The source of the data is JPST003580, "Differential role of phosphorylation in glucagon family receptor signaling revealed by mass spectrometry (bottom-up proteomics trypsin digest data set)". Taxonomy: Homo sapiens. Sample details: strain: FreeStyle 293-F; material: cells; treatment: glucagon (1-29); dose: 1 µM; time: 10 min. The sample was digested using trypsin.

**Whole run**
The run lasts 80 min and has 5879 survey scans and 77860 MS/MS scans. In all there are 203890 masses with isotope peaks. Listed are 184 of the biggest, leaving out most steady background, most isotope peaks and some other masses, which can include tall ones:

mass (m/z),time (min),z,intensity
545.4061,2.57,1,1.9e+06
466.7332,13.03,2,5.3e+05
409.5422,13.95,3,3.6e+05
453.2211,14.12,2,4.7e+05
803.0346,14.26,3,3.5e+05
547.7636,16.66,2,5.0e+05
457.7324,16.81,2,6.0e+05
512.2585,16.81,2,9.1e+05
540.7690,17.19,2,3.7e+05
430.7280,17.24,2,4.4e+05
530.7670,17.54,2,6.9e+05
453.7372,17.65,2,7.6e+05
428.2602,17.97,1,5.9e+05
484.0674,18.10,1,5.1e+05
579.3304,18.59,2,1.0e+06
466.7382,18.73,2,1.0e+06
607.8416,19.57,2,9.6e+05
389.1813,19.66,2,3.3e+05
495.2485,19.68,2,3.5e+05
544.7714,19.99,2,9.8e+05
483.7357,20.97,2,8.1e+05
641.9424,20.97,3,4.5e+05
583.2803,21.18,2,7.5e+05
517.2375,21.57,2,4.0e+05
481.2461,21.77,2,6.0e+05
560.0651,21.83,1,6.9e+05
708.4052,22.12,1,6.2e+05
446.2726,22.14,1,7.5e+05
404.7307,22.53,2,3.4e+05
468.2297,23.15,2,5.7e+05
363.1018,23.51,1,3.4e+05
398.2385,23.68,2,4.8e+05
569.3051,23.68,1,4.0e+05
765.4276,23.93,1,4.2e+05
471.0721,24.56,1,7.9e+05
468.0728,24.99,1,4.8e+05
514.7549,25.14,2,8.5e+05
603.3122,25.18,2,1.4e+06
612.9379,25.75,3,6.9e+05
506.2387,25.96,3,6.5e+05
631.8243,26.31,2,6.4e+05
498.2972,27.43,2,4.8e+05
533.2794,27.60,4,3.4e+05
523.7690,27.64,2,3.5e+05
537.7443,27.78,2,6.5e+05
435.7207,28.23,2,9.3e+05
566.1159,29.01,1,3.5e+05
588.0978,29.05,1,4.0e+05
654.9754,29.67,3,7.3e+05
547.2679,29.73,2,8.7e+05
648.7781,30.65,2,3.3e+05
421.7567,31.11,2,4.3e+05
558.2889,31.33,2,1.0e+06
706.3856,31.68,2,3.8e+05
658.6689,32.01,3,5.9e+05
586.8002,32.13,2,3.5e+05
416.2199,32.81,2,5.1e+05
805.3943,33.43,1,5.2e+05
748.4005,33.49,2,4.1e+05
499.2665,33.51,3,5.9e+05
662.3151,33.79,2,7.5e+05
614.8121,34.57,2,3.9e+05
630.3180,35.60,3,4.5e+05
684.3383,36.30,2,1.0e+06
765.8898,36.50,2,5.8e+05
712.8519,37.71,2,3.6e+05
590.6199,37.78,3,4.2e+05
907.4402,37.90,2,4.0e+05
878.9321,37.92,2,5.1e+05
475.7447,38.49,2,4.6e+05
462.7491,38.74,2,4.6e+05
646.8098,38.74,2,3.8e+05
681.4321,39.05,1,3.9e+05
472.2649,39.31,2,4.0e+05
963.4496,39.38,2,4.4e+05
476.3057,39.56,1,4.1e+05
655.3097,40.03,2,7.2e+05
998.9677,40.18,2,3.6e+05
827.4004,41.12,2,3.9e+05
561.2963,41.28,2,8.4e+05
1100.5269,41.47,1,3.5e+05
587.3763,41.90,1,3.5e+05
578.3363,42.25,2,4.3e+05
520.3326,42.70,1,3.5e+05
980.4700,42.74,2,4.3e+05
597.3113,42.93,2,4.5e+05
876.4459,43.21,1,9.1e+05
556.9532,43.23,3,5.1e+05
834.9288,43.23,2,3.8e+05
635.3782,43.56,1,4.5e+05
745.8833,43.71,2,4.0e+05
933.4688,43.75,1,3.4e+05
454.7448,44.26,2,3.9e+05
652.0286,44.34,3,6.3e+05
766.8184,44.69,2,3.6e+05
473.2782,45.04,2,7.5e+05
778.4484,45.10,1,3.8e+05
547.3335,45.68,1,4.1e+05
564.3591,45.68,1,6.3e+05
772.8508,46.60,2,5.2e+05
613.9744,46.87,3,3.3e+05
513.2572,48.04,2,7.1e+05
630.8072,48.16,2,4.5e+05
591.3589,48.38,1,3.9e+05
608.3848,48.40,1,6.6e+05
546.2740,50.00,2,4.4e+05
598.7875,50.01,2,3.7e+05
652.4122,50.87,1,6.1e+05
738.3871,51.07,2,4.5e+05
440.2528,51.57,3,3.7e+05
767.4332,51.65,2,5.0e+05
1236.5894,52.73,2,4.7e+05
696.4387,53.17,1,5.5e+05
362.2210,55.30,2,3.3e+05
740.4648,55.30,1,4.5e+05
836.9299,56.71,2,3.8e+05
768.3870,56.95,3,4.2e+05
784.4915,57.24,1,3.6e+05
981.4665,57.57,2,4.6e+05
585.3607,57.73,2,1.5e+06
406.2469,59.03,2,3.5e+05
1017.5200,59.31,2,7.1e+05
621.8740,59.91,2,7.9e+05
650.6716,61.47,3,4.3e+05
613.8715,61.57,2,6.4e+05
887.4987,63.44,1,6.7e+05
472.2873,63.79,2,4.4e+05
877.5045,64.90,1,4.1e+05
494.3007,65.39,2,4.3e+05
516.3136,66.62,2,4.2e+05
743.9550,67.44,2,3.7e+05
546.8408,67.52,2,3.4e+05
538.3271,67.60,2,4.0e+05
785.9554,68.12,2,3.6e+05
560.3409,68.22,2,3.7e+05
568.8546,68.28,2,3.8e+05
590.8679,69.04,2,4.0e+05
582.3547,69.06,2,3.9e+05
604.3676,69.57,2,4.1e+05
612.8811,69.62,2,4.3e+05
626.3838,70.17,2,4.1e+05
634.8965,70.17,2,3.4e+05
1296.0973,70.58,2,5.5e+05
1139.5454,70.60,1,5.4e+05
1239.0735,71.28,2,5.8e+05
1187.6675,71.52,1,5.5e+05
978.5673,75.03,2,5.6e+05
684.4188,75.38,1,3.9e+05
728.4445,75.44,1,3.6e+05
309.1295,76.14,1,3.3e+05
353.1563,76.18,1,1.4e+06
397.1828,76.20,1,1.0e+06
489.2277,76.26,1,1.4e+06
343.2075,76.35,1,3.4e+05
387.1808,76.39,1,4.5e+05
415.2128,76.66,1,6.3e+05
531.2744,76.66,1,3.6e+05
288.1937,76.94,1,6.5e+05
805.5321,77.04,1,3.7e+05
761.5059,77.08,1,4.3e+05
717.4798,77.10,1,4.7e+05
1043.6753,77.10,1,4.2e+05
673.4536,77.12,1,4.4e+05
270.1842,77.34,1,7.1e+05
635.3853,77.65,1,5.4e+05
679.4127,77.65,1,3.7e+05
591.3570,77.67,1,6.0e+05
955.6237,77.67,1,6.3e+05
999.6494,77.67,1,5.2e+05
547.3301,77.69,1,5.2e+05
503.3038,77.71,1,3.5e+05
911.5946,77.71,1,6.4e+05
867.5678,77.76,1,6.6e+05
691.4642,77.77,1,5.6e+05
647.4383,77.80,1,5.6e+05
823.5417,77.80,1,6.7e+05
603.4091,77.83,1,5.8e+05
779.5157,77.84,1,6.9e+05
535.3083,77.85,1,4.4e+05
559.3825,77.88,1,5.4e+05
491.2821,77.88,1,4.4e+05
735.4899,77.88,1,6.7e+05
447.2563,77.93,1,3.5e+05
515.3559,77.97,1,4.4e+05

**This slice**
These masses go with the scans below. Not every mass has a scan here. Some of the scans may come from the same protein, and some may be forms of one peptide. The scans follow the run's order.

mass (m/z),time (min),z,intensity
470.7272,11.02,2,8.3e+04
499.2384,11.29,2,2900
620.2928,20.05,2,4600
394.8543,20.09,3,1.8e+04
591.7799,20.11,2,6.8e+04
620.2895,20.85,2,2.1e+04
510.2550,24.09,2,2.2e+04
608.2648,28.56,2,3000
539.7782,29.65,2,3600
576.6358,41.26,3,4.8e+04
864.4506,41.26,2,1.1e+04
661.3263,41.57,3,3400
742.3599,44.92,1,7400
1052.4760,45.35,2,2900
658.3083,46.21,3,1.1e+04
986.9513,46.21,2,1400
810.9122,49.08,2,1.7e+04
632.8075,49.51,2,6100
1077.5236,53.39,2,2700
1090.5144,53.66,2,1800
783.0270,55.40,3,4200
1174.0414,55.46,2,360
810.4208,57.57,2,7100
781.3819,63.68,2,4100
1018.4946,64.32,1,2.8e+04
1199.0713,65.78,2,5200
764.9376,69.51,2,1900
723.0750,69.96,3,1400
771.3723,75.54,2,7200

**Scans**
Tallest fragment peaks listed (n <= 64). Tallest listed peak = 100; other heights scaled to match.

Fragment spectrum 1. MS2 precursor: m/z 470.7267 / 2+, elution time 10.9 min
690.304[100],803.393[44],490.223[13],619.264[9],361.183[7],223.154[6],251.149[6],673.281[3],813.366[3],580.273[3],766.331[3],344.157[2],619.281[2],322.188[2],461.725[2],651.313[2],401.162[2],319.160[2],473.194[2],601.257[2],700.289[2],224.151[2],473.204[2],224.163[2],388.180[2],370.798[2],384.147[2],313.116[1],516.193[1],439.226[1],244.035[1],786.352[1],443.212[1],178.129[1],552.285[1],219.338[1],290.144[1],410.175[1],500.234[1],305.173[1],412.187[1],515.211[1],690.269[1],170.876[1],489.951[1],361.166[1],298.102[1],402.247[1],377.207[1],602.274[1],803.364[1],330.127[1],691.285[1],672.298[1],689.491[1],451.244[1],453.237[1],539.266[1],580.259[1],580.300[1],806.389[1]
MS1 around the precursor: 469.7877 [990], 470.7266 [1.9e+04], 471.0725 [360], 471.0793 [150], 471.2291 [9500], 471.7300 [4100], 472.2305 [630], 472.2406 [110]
Fragment ions:
a2 223.154
b2 251.149
y2 290.144
b3 322.188
AEE internal 330.127
y3-NH3 344.157
y3 361.183
IAEE internal 443.212
prec-H2O(2+) 461.725
y4-NH3 473.194
y4 490.223
b5 580.273
y5-H2O 601.257
y5 619.264
b6 651.313
y6-H2O 672.298
y6-NH3 673.281
y6 690.304
b7 766.331
y7-NH3 786.352
y7 803.393
Top candidate: HIAEEADR, firm, 99%

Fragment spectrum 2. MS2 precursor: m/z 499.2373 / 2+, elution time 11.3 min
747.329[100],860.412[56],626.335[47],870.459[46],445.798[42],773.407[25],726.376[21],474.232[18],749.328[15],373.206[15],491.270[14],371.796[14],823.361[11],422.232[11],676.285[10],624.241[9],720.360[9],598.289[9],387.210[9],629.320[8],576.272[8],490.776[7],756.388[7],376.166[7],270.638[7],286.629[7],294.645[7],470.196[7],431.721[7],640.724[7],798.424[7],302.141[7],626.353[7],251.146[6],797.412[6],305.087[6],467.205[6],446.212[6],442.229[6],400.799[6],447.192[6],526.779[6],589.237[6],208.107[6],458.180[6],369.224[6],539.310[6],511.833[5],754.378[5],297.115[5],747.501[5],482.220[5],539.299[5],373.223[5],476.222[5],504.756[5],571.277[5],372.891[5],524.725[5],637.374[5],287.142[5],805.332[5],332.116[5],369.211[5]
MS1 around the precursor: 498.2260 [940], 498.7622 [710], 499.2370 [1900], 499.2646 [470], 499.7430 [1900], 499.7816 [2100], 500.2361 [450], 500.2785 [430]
Fragment ions:
b2 251.146
y5 676.285
y6 747.329
b7 823.361
y7 860.412
Top candidate: HIAEE(cam)ADR, speculative, 20%; HIAE(cam)EADR, speculative, 20%; HIAEEAD(cam)R, speculative, 15%

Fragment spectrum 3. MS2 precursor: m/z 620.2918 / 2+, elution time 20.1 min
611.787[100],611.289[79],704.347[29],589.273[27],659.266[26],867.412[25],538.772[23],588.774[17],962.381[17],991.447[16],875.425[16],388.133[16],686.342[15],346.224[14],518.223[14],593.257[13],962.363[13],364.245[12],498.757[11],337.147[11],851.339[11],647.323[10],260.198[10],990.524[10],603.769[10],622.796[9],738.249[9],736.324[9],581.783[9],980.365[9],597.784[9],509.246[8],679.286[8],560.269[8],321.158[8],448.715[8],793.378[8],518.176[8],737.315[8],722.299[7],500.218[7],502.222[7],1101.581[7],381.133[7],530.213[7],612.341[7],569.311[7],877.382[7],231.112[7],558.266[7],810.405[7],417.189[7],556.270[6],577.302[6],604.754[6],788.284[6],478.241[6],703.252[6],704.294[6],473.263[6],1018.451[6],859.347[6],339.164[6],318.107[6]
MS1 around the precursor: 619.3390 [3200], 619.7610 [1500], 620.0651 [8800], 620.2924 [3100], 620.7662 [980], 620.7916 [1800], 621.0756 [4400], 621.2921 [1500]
Fragment ions: none made
Top candidate: no reliable match

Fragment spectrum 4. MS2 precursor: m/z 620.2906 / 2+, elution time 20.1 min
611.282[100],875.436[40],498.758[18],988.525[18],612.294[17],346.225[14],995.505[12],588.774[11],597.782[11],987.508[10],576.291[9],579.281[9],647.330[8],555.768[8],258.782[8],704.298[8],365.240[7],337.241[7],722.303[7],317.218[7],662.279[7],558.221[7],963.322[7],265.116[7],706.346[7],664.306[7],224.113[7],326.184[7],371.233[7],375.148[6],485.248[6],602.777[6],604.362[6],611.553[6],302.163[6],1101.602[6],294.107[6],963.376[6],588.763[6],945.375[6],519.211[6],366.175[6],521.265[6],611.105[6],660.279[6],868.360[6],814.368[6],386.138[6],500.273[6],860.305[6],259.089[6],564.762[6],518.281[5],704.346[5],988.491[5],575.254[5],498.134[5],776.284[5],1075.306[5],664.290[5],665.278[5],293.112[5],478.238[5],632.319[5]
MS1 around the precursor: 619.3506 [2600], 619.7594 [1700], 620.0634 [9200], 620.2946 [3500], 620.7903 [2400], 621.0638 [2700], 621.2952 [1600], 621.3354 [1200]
Fragment ions:
y3-H2O 371.233
y4-H2O 500.273
y4 518.281
b4-NH3 519.211
y8(2+) 555.768
prec-H2O(2+) 611.282
b5-H2O 704.298
y5 704.346
b5 722.303
y7 995.505
Top candidate: EDKYE(cam)EEIK, tentative, 40%; EDK(cam)YEEEIK, speculative, 10%

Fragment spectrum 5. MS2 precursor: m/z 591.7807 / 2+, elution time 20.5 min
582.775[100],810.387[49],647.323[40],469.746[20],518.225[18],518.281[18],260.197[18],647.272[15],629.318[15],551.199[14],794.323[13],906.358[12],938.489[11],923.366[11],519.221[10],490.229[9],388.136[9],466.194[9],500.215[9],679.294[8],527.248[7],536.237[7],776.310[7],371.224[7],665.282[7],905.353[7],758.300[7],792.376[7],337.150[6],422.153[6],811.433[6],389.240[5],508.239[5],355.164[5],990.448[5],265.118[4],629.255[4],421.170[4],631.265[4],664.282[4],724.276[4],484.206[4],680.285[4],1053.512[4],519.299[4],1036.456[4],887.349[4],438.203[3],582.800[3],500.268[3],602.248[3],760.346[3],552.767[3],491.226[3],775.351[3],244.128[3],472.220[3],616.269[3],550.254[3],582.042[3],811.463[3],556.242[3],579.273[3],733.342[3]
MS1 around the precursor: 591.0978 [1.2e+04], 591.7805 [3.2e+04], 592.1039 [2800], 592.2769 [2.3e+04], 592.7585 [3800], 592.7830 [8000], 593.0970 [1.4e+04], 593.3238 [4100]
Fragment ions:
DK internal 244.128
y2 260.197
b3-H2O 355.164
y3-H2O 371.224
EEE internal 388.136
y3 389.240
y7(2+) 469.746
y4-H2O 500.268
a4 508.239
b4-H2O 518.225
y4 518.281
b4 536.237
KYEE internal 550.254
YEEE internal 551.199
prec-H2O(2+) 582.775
y5-H2O 629.318
b5-H2O 647.272
y5 647.323
b5 665.282
b6-H2O 776.310
y6-H2O 792.376
b6 794.323
y6 810.387
b7-H2O 905.353
b7 923.366
y7 938.489
b8 1036.456
y8 1053.512
Top candidate: EDKYEEEIK, firm, 99%

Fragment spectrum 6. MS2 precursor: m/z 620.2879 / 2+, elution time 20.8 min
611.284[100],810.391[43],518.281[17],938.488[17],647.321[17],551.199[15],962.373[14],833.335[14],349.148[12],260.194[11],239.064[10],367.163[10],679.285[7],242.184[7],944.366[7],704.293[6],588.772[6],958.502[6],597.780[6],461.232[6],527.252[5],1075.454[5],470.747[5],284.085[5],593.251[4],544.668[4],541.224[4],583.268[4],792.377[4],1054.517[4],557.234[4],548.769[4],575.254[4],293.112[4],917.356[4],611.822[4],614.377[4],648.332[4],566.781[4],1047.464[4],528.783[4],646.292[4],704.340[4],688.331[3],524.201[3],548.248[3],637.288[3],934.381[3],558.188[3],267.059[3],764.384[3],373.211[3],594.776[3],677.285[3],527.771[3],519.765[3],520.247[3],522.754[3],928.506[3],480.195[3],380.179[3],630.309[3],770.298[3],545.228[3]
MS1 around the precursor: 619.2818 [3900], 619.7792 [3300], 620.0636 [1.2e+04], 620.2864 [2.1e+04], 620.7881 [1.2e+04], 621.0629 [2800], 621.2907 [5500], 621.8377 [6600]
Relative to scan 5, this peptide measures about 57.01 Da heavier. Shared peaks include scan 5's y2, y4, y5, y6 and y7. Shifted by that mass: scan 5's b4 to 593.251.
Fragment ions:
y2-H2O 242.184
y2 260.194
b2-H2O 284.085
YE internal 293.112
y7-NH3(2+) 461.232
y4 518.281
y8(2+) 527.252
b4-H2O 575.254
b4 593.251
prec-H2O(2+) 611.284
y5-NH3 630.309
y5 647.321
b5-H2O 704.293
y6-H2O 792.377
y6 810.391
b6-H2O 833.335
y7 938.488
b7-H2O 962.373
b8-H2O 1075.454
Top candidate: (cam)-EDKYEEEIK, fair, 80%; E(cam)DKYEEEIK, speculative, 10%

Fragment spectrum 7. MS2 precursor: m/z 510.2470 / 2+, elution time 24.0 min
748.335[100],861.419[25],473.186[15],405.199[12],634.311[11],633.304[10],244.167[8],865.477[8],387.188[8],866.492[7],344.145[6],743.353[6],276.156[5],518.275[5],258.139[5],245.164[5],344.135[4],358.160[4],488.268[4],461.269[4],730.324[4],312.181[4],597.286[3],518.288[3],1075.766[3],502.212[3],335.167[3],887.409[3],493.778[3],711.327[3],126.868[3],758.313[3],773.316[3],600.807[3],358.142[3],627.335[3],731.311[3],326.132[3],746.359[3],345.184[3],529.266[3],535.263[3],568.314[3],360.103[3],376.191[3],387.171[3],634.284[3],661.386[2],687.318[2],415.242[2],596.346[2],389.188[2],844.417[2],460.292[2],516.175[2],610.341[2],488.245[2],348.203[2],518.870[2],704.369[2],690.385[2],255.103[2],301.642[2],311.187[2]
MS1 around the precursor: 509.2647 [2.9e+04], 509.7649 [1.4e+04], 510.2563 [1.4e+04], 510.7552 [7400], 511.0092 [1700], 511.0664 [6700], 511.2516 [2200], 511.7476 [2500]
Fragment ions: none made
Top candidate: unidentified

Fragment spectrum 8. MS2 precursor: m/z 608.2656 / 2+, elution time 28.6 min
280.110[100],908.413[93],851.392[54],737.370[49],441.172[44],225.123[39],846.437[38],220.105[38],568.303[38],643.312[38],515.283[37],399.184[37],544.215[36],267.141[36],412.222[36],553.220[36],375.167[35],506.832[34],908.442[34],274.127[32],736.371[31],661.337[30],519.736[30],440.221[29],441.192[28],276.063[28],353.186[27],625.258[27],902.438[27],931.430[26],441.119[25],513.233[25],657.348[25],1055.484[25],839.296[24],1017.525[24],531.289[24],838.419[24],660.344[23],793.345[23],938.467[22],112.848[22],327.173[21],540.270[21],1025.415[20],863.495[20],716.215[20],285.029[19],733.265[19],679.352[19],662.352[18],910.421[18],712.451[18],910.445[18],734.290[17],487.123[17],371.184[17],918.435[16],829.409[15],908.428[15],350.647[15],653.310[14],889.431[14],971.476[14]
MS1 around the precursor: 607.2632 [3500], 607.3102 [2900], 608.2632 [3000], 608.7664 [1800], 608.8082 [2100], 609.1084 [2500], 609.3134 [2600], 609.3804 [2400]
Fragment ions:
a2 280.110
y9-NH3(2+) 519.736
y5 679.352
y6 736.371
y7 851.392
y8 908.428
y9 1055.484
Top candidate: C(cam)FGDGNQYVR, good, 90%

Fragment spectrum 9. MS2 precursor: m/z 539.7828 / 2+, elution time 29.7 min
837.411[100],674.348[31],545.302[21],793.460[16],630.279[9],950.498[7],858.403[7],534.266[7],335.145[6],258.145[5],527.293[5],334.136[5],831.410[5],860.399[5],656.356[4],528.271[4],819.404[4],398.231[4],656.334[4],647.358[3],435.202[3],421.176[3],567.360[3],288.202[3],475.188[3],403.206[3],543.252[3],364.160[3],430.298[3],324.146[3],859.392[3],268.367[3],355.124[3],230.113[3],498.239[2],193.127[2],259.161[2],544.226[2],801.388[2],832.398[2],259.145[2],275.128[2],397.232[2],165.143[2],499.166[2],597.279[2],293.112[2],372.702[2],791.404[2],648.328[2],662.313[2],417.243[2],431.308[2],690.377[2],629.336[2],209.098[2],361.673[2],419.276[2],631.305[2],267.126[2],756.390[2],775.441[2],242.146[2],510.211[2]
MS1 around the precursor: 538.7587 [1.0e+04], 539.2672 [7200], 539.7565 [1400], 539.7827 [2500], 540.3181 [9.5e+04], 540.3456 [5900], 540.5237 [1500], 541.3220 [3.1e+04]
Fragment ions:
b2 242.146
y2 288.202
YE internal 293.112
y3 417.243
y4-H2O 527.293
y4-NH3 528.271
b4 534.266
y4 545.302
y5-H2O 656.334
b5 662.313
y5 674.348
y6-H2O 819.404
y6 837.411
y7 950.498
Top candidate: (cam)-ALYEQEIR, good, 85%

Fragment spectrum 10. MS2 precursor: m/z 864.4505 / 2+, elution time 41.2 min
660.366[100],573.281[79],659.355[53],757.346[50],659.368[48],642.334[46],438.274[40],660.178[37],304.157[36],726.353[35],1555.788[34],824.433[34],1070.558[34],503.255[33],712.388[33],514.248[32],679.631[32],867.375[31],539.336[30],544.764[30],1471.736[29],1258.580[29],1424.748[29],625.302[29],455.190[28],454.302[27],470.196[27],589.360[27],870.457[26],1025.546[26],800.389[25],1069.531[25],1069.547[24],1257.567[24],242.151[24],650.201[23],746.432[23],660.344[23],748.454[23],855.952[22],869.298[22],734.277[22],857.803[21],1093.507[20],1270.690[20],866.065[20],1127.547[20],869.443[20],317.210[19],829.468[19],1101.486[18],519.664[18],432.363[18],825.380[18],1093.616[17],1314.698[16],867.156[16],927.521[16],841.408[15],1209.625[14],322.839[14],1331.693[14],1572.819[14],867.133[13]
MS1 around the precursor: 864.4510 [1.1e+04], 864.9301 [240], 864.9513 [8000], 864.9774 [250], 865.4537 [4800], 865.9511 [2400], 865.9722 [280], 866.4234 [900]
Fragment ions:
b2 242.151
y2 304.157
b4 454.302
y4 503.255
y9(2+) 573.281
y5-NH3 642.334
y5 659.355
b6 712.388
y6-NH3 757.346
prec-NH3(2+) 855.952
y7-H2O 869.443
y7-NH3 870.457
b9 1069.547
y9-H2O 1127.547
y10-NH3 1257.567
y10-NH3+i 1258.580
b12 1424.748
Top candidate: IQLVEEELDRAQER, firm, 99%

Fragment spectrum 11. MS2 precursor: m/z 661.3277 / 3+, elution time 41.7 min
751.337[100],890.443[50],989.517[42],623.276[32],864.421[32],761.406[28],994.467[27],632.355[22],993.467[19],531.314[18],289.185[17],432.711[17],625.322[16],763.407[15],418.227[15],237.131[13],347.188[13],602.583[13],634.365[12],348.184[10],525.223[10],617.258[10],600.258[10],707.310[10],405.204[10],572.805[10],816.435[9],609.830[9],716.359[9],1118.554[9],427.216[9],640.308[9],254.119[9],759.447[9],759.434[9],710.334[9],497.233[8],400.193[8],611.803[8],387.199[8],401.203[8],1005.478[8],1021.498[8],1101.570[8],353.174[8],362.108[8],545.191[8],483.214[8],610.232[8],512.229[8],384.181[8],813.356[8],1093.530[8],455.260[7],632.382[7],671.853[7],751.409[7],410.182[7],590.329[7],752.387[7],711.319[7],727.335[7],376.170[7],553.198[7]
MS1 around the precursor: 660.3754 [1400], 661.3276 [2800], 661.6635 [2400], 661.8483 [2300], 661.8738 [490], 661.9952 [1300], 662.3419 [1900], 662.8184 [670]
Fragment ions:
b2 237.131
y3 289.185
b3-H2O 347.188
b6(2+) 376.170
y4-NH3 401.203
y4 418.227
b7(2+) 432.711
b8(2+) 497.233
y5 531.314
b5 623.276
y6 632.355
y12-NH3(2+) 671.853
b6 751.337
y7 761.406
b7 864.421
y8 890.443
y9 989.517
b8 993.467
y10 1118.554
Top candidate: HVQEEQIEVEETIEAAK, firm, 99%

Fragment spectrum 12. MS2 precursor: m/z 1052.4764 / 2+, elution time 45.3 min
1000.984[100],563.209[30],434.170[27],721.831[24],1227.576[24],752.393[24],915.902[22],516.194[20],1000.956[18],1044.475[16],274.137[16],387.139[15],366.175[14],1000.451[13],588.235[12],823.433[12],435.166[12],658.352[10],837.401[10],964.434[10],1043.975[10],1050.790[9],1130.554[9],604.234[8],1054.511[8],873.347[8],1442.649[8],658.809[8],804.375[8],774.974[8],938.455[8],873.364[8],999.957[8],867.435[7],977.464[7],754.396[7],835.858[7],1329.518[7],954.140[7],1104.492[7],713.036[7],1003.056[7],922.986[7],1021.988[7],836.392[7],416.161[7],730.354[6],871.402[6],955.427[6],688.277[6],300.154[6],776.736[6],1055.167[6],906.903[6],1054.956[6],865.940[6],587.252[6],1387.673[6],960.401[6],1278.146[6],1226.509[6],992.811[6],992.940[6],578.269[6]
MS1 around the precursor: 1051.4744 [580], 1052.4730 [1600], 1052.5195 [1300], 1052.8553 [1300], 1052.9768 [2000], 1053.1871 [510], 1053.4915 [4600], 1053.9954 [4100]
Fragment ions:
y3 274.137
AVE internal 300.154
HDI internal 366.175
y4-H2O 416.161
y4 434.170
y5 563.209
b13(2+) 721.831
b6-H2O 752.393
y17(2+) 906.903
b16(2+) 915.902
y18(2+) 955.427
b17(2+) 964.434
b18(2+) 999.957
b8 1000.451
prec-NH3(2+) 1043.975
prec-NH3(2+)+i 1044.475
y11 1104.492
b10 1227.576
b13 1442.649
Top candidate: (cam)-HPHDIIDDINSGAVEC(cam)PAS, speculative, 20%; H(cam)PHDIIDDINSGAVEC(cam)PAS, speculative, 15%

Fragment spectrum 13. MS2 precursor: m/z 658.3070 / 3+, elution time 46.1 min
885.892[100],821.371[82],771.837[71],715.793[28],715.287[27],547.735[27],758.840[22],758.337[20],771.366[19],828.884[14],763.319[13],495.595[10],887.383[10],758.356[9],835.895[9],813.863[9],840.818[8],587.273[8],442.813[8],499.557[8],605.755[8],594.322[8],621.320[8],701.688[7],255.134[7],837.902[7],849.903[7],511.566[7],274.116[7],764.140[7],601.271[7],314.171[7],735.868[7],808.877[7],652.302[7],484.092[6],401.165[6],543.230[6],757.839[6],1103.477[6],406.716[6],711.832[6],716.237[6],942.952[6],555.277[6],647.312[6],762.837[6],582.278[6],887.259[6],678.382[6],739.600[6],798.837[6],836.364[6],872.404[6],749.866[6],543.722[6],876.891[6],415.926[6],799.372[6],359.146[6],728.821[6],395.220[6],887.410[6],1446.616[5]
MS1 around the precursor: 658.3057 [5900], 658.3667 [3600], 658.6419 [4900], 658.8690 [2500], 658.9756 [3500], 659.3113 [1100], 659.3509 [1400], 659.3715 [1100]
Fragment ions:
y3-H2O 314.171
b9(2+) 547.735
b5 555.277
prec-H2O(3+) 652.302
b12(2+) 715.287
b12(2+)+i 715.793
b13-H2O(2+) 762.837
b13-NH3(2+) 763.319
b13(2+) 771.837
y14-NH3(2+) 799.372
b14(2+) 821.371
b15-H2O(2+) 876.891
b15(2+) 885.892
Top candidate: DDKPVNC(cam)HQYDGLVELA, good, 90%

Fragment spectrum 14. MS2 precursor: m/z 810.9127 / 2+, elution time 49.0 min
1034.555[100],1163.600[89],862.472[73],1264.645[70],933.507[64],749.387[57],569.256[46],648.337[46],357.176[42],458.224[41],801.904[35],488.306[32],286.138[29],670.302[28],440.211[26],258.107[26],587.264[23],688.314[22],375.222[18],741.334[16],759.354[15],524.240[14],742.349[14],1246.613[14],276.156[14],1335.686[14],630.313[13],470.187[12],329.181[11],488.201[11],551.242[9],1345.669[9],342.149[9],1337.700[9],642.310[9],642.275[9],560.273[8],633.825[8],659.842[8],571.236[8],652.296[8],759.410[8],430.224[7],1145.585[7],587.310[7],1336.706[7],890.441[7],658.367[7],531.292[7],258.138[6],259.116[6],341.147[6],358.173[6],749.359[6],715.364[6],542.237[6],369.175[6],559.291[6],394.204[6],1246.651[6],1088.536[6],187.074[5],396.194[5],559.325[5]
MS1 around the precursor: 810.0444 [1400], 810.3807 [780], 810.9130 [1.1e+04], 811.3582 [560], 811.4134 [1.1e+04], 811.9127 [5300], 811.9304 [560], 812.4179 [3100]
Fragment ions:
GEA internal 258.107
y2 276.156
b3 286.138
a4 329.181
b4 357.176
y3 375.222
b5-H2O 440.211
b5 458.224
y4 488.306
b6-H2O 569.256
b6 587.264
y5 648.337
y12-NH3(2+) 659.842
b7-H2O 670.302
b7 688.314
b8-H2O 741.334
y6 749.387
b8 759.354
prec-H2O(2+) 801.904
y7 862.472
y8 933.507
y9 1034.555
y10-H2O 1145.585
y10 1163.600
b12 1246.613
y11-H2O 1246.651
y11 1264.645
y12 1335.686
b13 1345.669
Top candidate: VGEATETALTC(cam)LVEK, firm, 99%

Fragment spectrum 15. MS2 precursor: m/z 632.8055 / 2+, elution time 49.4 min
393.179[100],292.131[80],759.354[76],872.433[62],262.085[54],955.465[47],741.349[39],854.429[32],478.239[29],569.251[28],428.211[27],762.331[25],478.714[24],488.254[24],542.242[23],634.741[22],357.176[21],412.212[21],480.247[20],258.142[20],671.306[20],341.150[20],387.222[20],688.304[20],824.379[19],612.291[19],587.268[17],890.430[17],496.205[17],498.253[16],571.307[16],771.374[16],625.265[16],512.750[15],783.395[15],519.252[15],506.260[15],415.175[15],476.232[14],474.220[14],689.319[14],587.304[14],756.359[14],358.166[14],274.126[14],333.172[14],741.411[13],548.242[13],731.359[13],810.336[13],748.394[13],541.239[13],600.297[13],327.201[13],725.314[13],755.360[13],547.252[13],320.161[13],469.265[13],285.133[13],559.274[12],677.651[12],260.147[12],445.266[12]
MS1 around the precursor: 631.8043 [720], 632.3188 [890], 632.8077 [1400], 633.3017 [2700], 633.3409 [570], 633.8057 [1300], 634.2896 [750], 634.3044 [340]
Compared with scan 14, this peptide measures about 356.21 Da lighter. The peaks in common include scan 14's b4, b6, b7 and b8. Shifted by that mass: that scan's y6 to 393.179 (y3 here), y7 to 506.260 (y4 here).
Fragment ions:
a3 258.142
TC(cam) internal 262.085
y2 292.131
b4 357.176
TALT internal 387.222
y3 393.179
y4-H2O 488.254
y4 506.260
a6 559.274
b6-H2O 569.251
b6 587.268
b7 688.304
a8 731.359
b8-H2O 741.349
b8 759.354
b9-H2O 854.429
b9 872.433
y8-H2O 890.430
b10-H2O 955.465
Top candidate: VGEATETALTC(cam)L, firm, 99%

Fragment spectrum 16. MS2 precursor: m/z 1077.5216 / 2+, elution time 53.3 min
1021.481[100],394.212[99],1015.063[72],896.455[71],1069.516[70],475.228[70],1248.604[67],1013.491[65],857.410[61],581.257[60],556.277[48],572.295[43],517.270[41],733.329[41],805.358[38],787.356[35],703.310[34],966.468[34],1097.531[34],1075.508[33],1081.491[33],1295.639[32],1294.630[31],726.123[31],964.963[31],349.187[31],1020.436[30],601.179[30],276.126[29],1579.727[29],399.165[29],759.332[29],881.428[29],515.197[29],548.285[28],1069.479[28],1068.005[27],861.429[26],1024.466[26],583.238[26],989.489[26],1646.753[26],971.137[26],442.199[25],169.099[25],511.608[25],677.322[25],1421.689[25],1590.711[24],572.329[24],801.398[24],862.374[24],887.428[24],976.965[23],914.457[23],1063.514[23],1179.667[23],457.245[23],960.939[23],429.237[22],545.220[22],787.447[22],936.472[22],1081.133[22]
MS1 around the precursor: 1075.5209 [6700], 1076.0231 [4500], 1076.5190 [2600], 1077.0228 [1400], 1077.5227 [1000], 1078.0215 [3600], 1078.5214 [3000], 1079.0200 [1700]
Fragment ions: none made
Top candidate: no peptide assigned

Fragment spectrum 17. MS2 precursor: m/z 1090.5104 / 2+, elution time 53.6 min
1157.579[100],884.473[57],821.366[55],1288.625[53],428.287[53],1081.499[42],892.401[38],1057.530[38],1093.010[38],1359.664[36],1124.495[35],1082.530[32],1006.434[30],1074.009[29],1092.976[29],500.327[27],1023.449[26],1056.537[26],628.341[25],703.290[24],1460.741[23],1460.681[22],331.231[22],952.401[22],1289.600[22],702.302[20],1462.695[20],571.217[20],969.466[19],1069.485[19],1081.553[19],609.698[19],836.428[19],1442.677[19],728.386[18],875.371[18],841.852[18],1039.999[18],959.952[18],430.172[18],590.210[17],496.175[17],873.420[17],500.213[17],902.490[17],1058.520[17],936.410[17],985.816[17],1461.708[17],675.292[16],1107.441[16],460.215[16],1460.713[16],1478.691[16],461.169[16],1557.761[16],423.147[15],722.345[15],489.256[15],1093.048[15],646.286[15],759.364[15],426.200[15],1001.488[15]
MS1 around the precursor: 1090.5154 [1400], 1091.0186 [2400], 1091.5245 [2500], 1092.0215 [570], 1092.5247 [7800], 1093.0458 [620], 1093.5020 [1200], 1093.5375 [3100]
Fragment ions:
y3 331.231
y4 428.287
b4-NH3 461.169
b5-NH3 590.210
b6-H2O 702.302
b6-NH3 703.290
y15-NH3(2+) 722.345
y7 728.386
b7 821.366
b8-NH3 875.371
y9 884.473
b8 892.401
b9-NH3 1006.434
b9 1023.449
y11 1056.537
prec-H2O(2+) 1081.499
b10 1124.495
y12 1157.579
y13 1288.625
y14 1359.664
y15-H2O 1442.677
y15 1460.713
y15+i 1461.708
Top candidate: QSFDEITAMTGDGVNDAPALK, good, 90%

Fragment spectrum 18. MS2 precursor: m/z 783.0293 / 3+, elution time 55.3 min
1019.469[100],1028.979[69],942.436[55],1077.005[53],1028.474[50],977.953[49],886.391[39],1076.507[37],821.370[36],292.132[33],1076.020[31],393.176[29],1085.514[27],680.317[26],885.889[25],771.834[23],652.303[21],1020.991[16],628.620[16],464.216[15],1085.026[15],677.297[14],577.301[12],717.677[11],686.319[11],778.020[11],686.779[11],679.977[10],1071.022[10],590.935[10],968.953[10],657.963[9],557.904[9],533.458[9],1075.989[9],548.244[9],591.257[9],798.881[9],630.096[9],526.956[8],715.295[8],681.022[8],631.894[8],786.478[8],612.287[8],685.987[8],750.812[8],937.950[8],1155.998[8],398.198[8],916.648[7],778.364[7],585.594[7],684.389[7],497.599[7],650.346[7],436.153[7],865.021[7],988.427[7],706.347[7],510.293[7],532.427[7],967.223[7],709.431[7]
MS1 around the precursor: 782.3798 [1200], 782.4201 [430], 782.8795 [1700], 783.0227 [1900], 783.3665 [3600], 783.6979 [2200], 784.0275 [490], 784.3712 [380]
Relative to scan 13, the neutral mass is about 374.17 Da heavier. The peaks in common include that scan's b12(2+), b13(2+), b14(2+) and b15(2+).
Fragment ions:
y2 292.132
y3 393.176
y4 464.216
y5 577.301
b11(2+) 686.779
y6 706.347
b12(2+) 715.295
b13(2+) 771.834
b14(2+) 821.370
b15(2+) 885.889
b15(2+)+i 886.391
b16(2+) 942.436
b17-H2O(2+) 968.953
b17(2+) 977.953
b18-H2O(2+) 1019.469
b18(2+) 1028.474
b18(2+)+i 1028.979
b19-H2O(2+) 1076.020
b19-NH3(2+) 1076.507
b19-NH3(2+)+i 1077.005
b19(2+) 1085.026
Top candidate: DDKPVNC(cam)HQYDGLVELATIC(cam), good, 90%

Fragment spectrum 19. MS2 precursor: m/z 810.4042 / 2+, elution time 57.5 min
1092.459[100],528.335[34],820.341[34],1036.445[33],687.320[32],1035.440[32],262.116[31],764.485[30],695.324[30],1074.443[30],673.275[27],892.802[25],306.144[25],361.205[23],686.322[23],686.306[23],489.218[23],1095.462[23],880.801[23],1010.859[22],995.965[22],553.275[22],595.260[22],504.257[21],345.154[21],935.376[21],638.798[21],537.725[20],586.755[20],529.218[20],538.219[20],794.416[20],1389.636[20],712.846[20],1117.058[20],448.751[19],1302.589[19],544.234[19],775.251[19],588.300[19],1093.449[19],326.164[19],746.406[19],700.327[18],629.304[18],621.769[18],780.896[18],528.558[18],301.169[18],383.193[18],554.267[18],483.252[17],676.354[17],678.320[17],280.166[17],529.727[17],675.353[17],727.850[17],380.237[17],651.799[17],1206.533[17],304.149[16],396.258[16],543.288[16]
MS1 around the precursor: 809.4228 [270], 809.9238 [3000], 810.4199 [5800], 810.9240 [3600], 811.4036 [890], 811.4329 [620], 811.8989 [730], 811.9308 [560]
Fragment ions:
y5 528.335
b9-H2O(2+) 537.725
b9-NH3(2+) 538.219
b4 544.234
b10-NH3(2+) 586.755
b10(2+) 595.260
b11(2+) 651.799
b5 673.275
b12-H2O(2+) 686.306
b12(2+) 695.324
b6 820.341
b8 1035.440
b8+i 1036.445
b9-H2O 1074.443
b9 1092.459
b11 1302.589
b12 1389.636
Top candidate: REEEEFNTGPLSVL, firm, 99%

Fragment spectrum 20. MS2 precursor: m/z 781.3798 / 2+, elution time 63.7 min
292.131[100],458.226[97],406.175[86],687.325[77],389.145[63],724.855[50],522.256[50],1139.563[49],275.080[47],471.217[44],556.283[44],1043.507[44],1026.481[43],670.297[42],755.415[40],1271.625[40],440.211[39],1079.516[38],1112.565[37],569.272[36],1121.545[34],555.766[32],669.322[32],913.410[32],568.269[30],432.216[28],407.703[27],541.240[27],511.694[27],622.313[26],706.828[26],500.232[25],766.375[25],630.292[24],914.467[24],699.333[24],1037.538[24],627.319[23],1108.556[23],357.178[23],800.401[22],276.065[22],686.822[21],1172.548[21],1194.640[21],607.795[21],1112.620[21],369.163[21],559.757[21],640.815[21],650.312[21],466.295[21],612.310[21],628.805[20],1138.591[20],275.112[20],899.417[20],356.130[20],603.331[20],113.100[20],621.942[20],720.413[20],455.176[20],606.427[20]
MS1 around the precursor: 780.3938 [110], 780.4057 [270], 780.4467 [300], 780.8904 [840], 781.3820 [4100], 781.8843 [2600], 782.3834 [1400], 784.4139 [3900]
Fragment ions:
y2 292.131
LDQ internal 357.178
y3-NH3 389.145
y3 406.175
b4-H2O 440.211
b4 458.226
NELN internal 471.217
b5-H2O 568.269
y5-H2O 630.292
b6-H2O 669.322
b6-NH3 670.297
b6 687.325
b7 800.401
b8 914.467
b9-NH3 1026.481
b9 1043.507
b10-H2O 1138.591
b10-NH3 1139.563
Top candidate: QTLDQTLNELNC(cam)I, firm, 99%

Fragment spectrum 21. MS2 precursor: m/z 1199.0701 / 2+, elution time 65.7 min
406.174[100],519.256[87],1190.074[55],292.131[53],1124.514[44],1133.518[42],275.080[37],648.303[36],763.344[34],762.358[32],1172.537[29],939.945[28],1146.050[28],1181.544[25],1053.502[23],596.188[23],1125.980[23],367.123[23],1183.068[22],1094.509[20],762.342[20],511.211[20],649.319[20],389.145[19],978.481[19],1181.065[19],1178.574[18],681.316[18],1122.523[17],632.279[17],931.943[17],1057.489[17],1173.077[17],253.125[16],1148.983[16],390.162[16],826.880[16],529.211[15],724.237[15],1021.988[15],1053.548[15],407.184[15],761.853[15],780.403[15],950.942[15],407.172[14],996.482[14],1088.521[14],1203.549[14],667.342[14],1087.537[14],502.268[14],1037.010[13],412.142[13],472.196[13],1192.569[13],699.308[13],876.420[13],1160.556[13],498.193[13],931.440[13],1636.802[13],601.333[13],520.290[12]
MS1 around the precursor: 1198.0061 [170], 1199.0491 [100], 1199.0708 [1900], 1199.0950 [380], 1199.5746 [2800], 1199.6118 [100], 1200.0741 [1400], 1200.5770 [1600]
Fragment ions:
NC(cam) internal 275.080
y2 292.131
y3-NH3 389.145
y3 406.174
b3-H2O 412.142
b4-H2O 511.211
y4 519.256
y5 648.303
b6-H2O 681.316
b13(2+) 761.853
y6 762.342
b16(2+) 939.945
b17(2+) 996.482
b18(2+) 1053.502
b19-H2O(2+) 1124.514
b19(2+) 1133.518
b10-H2O 1160.556
b10 1178.574
Top candidate: EE(cam)NVGLHQTLDQTLNELNC(cam)I, speculative, 20%; E(cam)ENVGLHQTLDQTLNELNC(cam)I, speculative, 15%

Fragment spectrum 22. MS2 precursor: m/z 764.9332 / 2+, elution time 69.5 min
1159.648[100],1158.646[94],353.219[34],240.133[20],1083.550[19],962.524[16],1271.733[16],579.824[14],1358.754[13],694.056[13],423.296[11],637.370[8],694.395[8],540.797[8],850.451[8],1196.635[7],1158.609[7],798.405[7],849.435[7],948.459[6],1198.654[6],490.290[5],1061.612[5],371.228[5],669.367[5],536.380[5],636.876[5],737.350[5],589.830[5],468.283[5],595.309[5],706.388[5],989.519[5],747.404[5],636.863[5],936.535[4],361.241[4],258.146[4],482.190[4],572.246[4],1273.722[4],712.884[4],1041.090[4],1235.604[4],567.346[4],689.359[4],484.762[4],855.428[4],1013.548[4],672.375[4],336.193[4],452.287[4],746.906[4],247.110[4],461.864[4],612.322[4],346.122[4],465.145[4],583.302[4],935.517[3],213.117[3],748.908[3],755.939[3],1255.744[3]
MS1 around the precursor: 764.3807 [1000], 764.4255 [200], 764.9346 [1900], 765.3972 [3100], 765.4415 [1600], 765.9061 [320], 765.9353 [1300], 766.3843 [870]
Fragment ions:
b2-H2O 240.133
b2 258.146
DET internal 346.122
b3-H2O 353.219
y3 361.241
b3 371.228
LPVI internal 423.296
b4 468.283
y4 490.290
b5 567.346
y10(2+) 579.824
PVILMD internal 669.367
prec-H2O(2+) 755.939
y7 849.435
y8 962.524
y9 1061.612
y10 1158.646
y10+i 1159.648
y11 1271.733
y12 1358.754
Top candidate: (cam)-ISLPVILMDETLK, good, 85%

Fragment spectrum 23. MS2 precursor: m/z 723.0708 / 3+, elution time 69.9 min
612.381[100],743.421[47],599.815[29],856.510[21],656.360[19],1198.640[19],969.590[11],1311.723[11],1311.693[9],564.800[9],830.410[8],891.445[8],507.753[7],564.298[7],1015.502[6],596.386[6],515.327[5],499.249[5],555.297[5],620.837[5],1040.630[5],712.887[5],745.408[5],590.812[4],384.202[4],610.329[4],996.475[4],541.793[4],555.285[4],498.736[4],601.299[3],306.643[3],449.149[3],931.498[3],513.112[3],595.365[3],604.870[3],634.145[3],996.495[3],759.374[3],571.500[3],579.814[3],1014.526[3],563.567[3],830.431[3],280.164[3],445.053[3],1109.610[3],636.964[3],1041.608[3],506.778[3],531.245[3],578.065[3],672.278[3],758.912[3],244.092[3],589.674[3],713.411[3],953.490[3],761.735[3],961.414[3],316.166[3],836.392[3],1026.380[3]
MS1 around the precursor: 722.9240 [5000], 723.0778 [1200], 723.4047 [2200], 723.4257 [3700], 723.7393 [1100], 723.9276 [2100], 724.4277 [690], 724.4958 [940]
Fragment ions:
b3 384.202
b9(2+) 507.753
y4 515.327
b10-H2O(2+) 555.297
b10(2+) 564.298
b10(2+)+i 564.800
b11-H2O(2+) 590.812
y5-NH3 595.365
b11(2+) 599.815
y5 612.381
b12(2+) 656.360
b13(2+) 712.887
y6 743.421
b6 759.374
b7 830.410
y7 856.510
y8 969.590
b9-H2O 996.495
y9 1040.630
b11 1198.640
b12 1311.723
Top candidate: FVHFIDAPSLALIMPIVQR, firm, 99%

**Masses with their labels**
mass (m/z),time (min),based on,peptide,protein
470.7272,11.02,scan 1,HIAEEADR,TPM4 (or a close relative)
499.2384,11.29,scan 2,HIAEE(cam)ADR (only a guess),"TPM4 (or a close relative), if the peptide is right"
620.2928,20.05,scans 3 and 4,EDKYE(cam)EEIK (only a guess),"TPM4 (or a close relative), if the peptide is right"
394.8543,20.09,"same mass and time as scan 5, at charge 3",EDKYEEEIK,TPM4 (or a close relative)
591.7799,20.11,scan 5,EDKYEEEIK,TPM4 (or a close relative)
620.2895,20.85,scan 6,(cam)-EDKYEEEIK (site uncertain),TPM4 (or a close relative)
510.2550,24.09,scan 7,not assigned,-
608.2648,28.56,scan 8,C(cam)FGDGNQYVR,GCN1
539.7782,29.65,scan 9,(cam)-ALYEQEIR,NEFL
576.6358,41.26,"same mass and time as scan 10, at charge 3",IQLVEEELDRAQER,TPM4 (or a close relative)
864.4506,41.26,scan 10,IQLVEEELDRAQER,TPM4 (or a close relative)
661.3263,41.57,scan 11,HVQEEQIEVEETIEAAK,NEFL
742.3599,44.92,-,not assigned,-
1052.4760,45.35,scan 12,(cam)-HPHDIIDDINSGAVEC(cam)PAS (only a guess),"RPL12, if the peptide is right"
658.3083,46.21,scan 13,DDKPVNC(cam)HQYDGLVELA,ATP2A2
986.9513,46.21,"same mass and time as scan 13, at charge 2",DDKPVNC(cam)HQYDGLVELA,ATP2A2
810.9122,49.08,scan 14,VGEATETALTC(cam)LVEK,ATP2A2 (or a close relative)
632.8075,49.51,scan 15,VGEATETALTC(cam)L,ATP2A2 (or a close relative)
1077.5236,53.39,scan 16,not assigned,-
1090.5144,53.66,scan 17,QSFDEITAMTGDGVNDAPALK,ATP2A2
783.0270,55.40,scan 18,DDKPVNC(cam)HQYDGLVELATIC(cam),ATP2A2
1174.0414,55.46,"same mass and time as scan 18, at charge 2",DDKPVNC(cam)HQYDGLVELATIC(cam),ATP2A2
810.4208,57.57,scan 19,REEEEFNTGPLSVL,SNRPD2
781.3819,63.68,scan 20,QTLDQTLNELNC(cam)I,TPM4
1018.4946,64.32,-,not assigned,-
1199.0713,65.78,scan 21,EE(cam)NVGLHQTLDQTLNELNC(cam)I (only a guess),"TPM4, if the peptide is right"
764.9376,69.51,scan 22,(cam)-ISLPVILMDETLK,ATP2A2
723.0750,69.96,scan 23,FVHFIDAPSLALIMPIVQR,GCN1
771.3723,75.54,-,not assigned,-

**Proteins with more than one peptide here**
- Scans 1, 5, 6, 10 and 20: 4 peptides of Tropomyosin alpha-4 chain (TPM4, P67936). These scans cover residues 56-69, 117-124, 182-190 and 236-248 of its 248 residues. 3 of the peptides could also come from a close relative. Scans 2, 4 and 21 may belong here too.
- Scans 8 and 23: 2 peptides of Stalled ribosome sensor GCN1 (GCN1, Q92616). These scans cover residues 1467-1476 and 1604-1622 of its 2671 residues.
- Scans 9 and 11: 2 peptides of Neurofilament light polypeptide (NEFL, P07196). These scans cover residues 137-144 and 446-462 of its 543 residues.
- Scans 13, 14, 15, 17, 18 and 22: 6 peptides of Sarcoplasmic/endoplasmic reticulum calcium ATPase 2 (ATP2A2, P16615). These scans cover residues 398-417, 437-451, 691-711 and 972-984 of its 1042 residues. 2 of the peptides could also come from a close relative.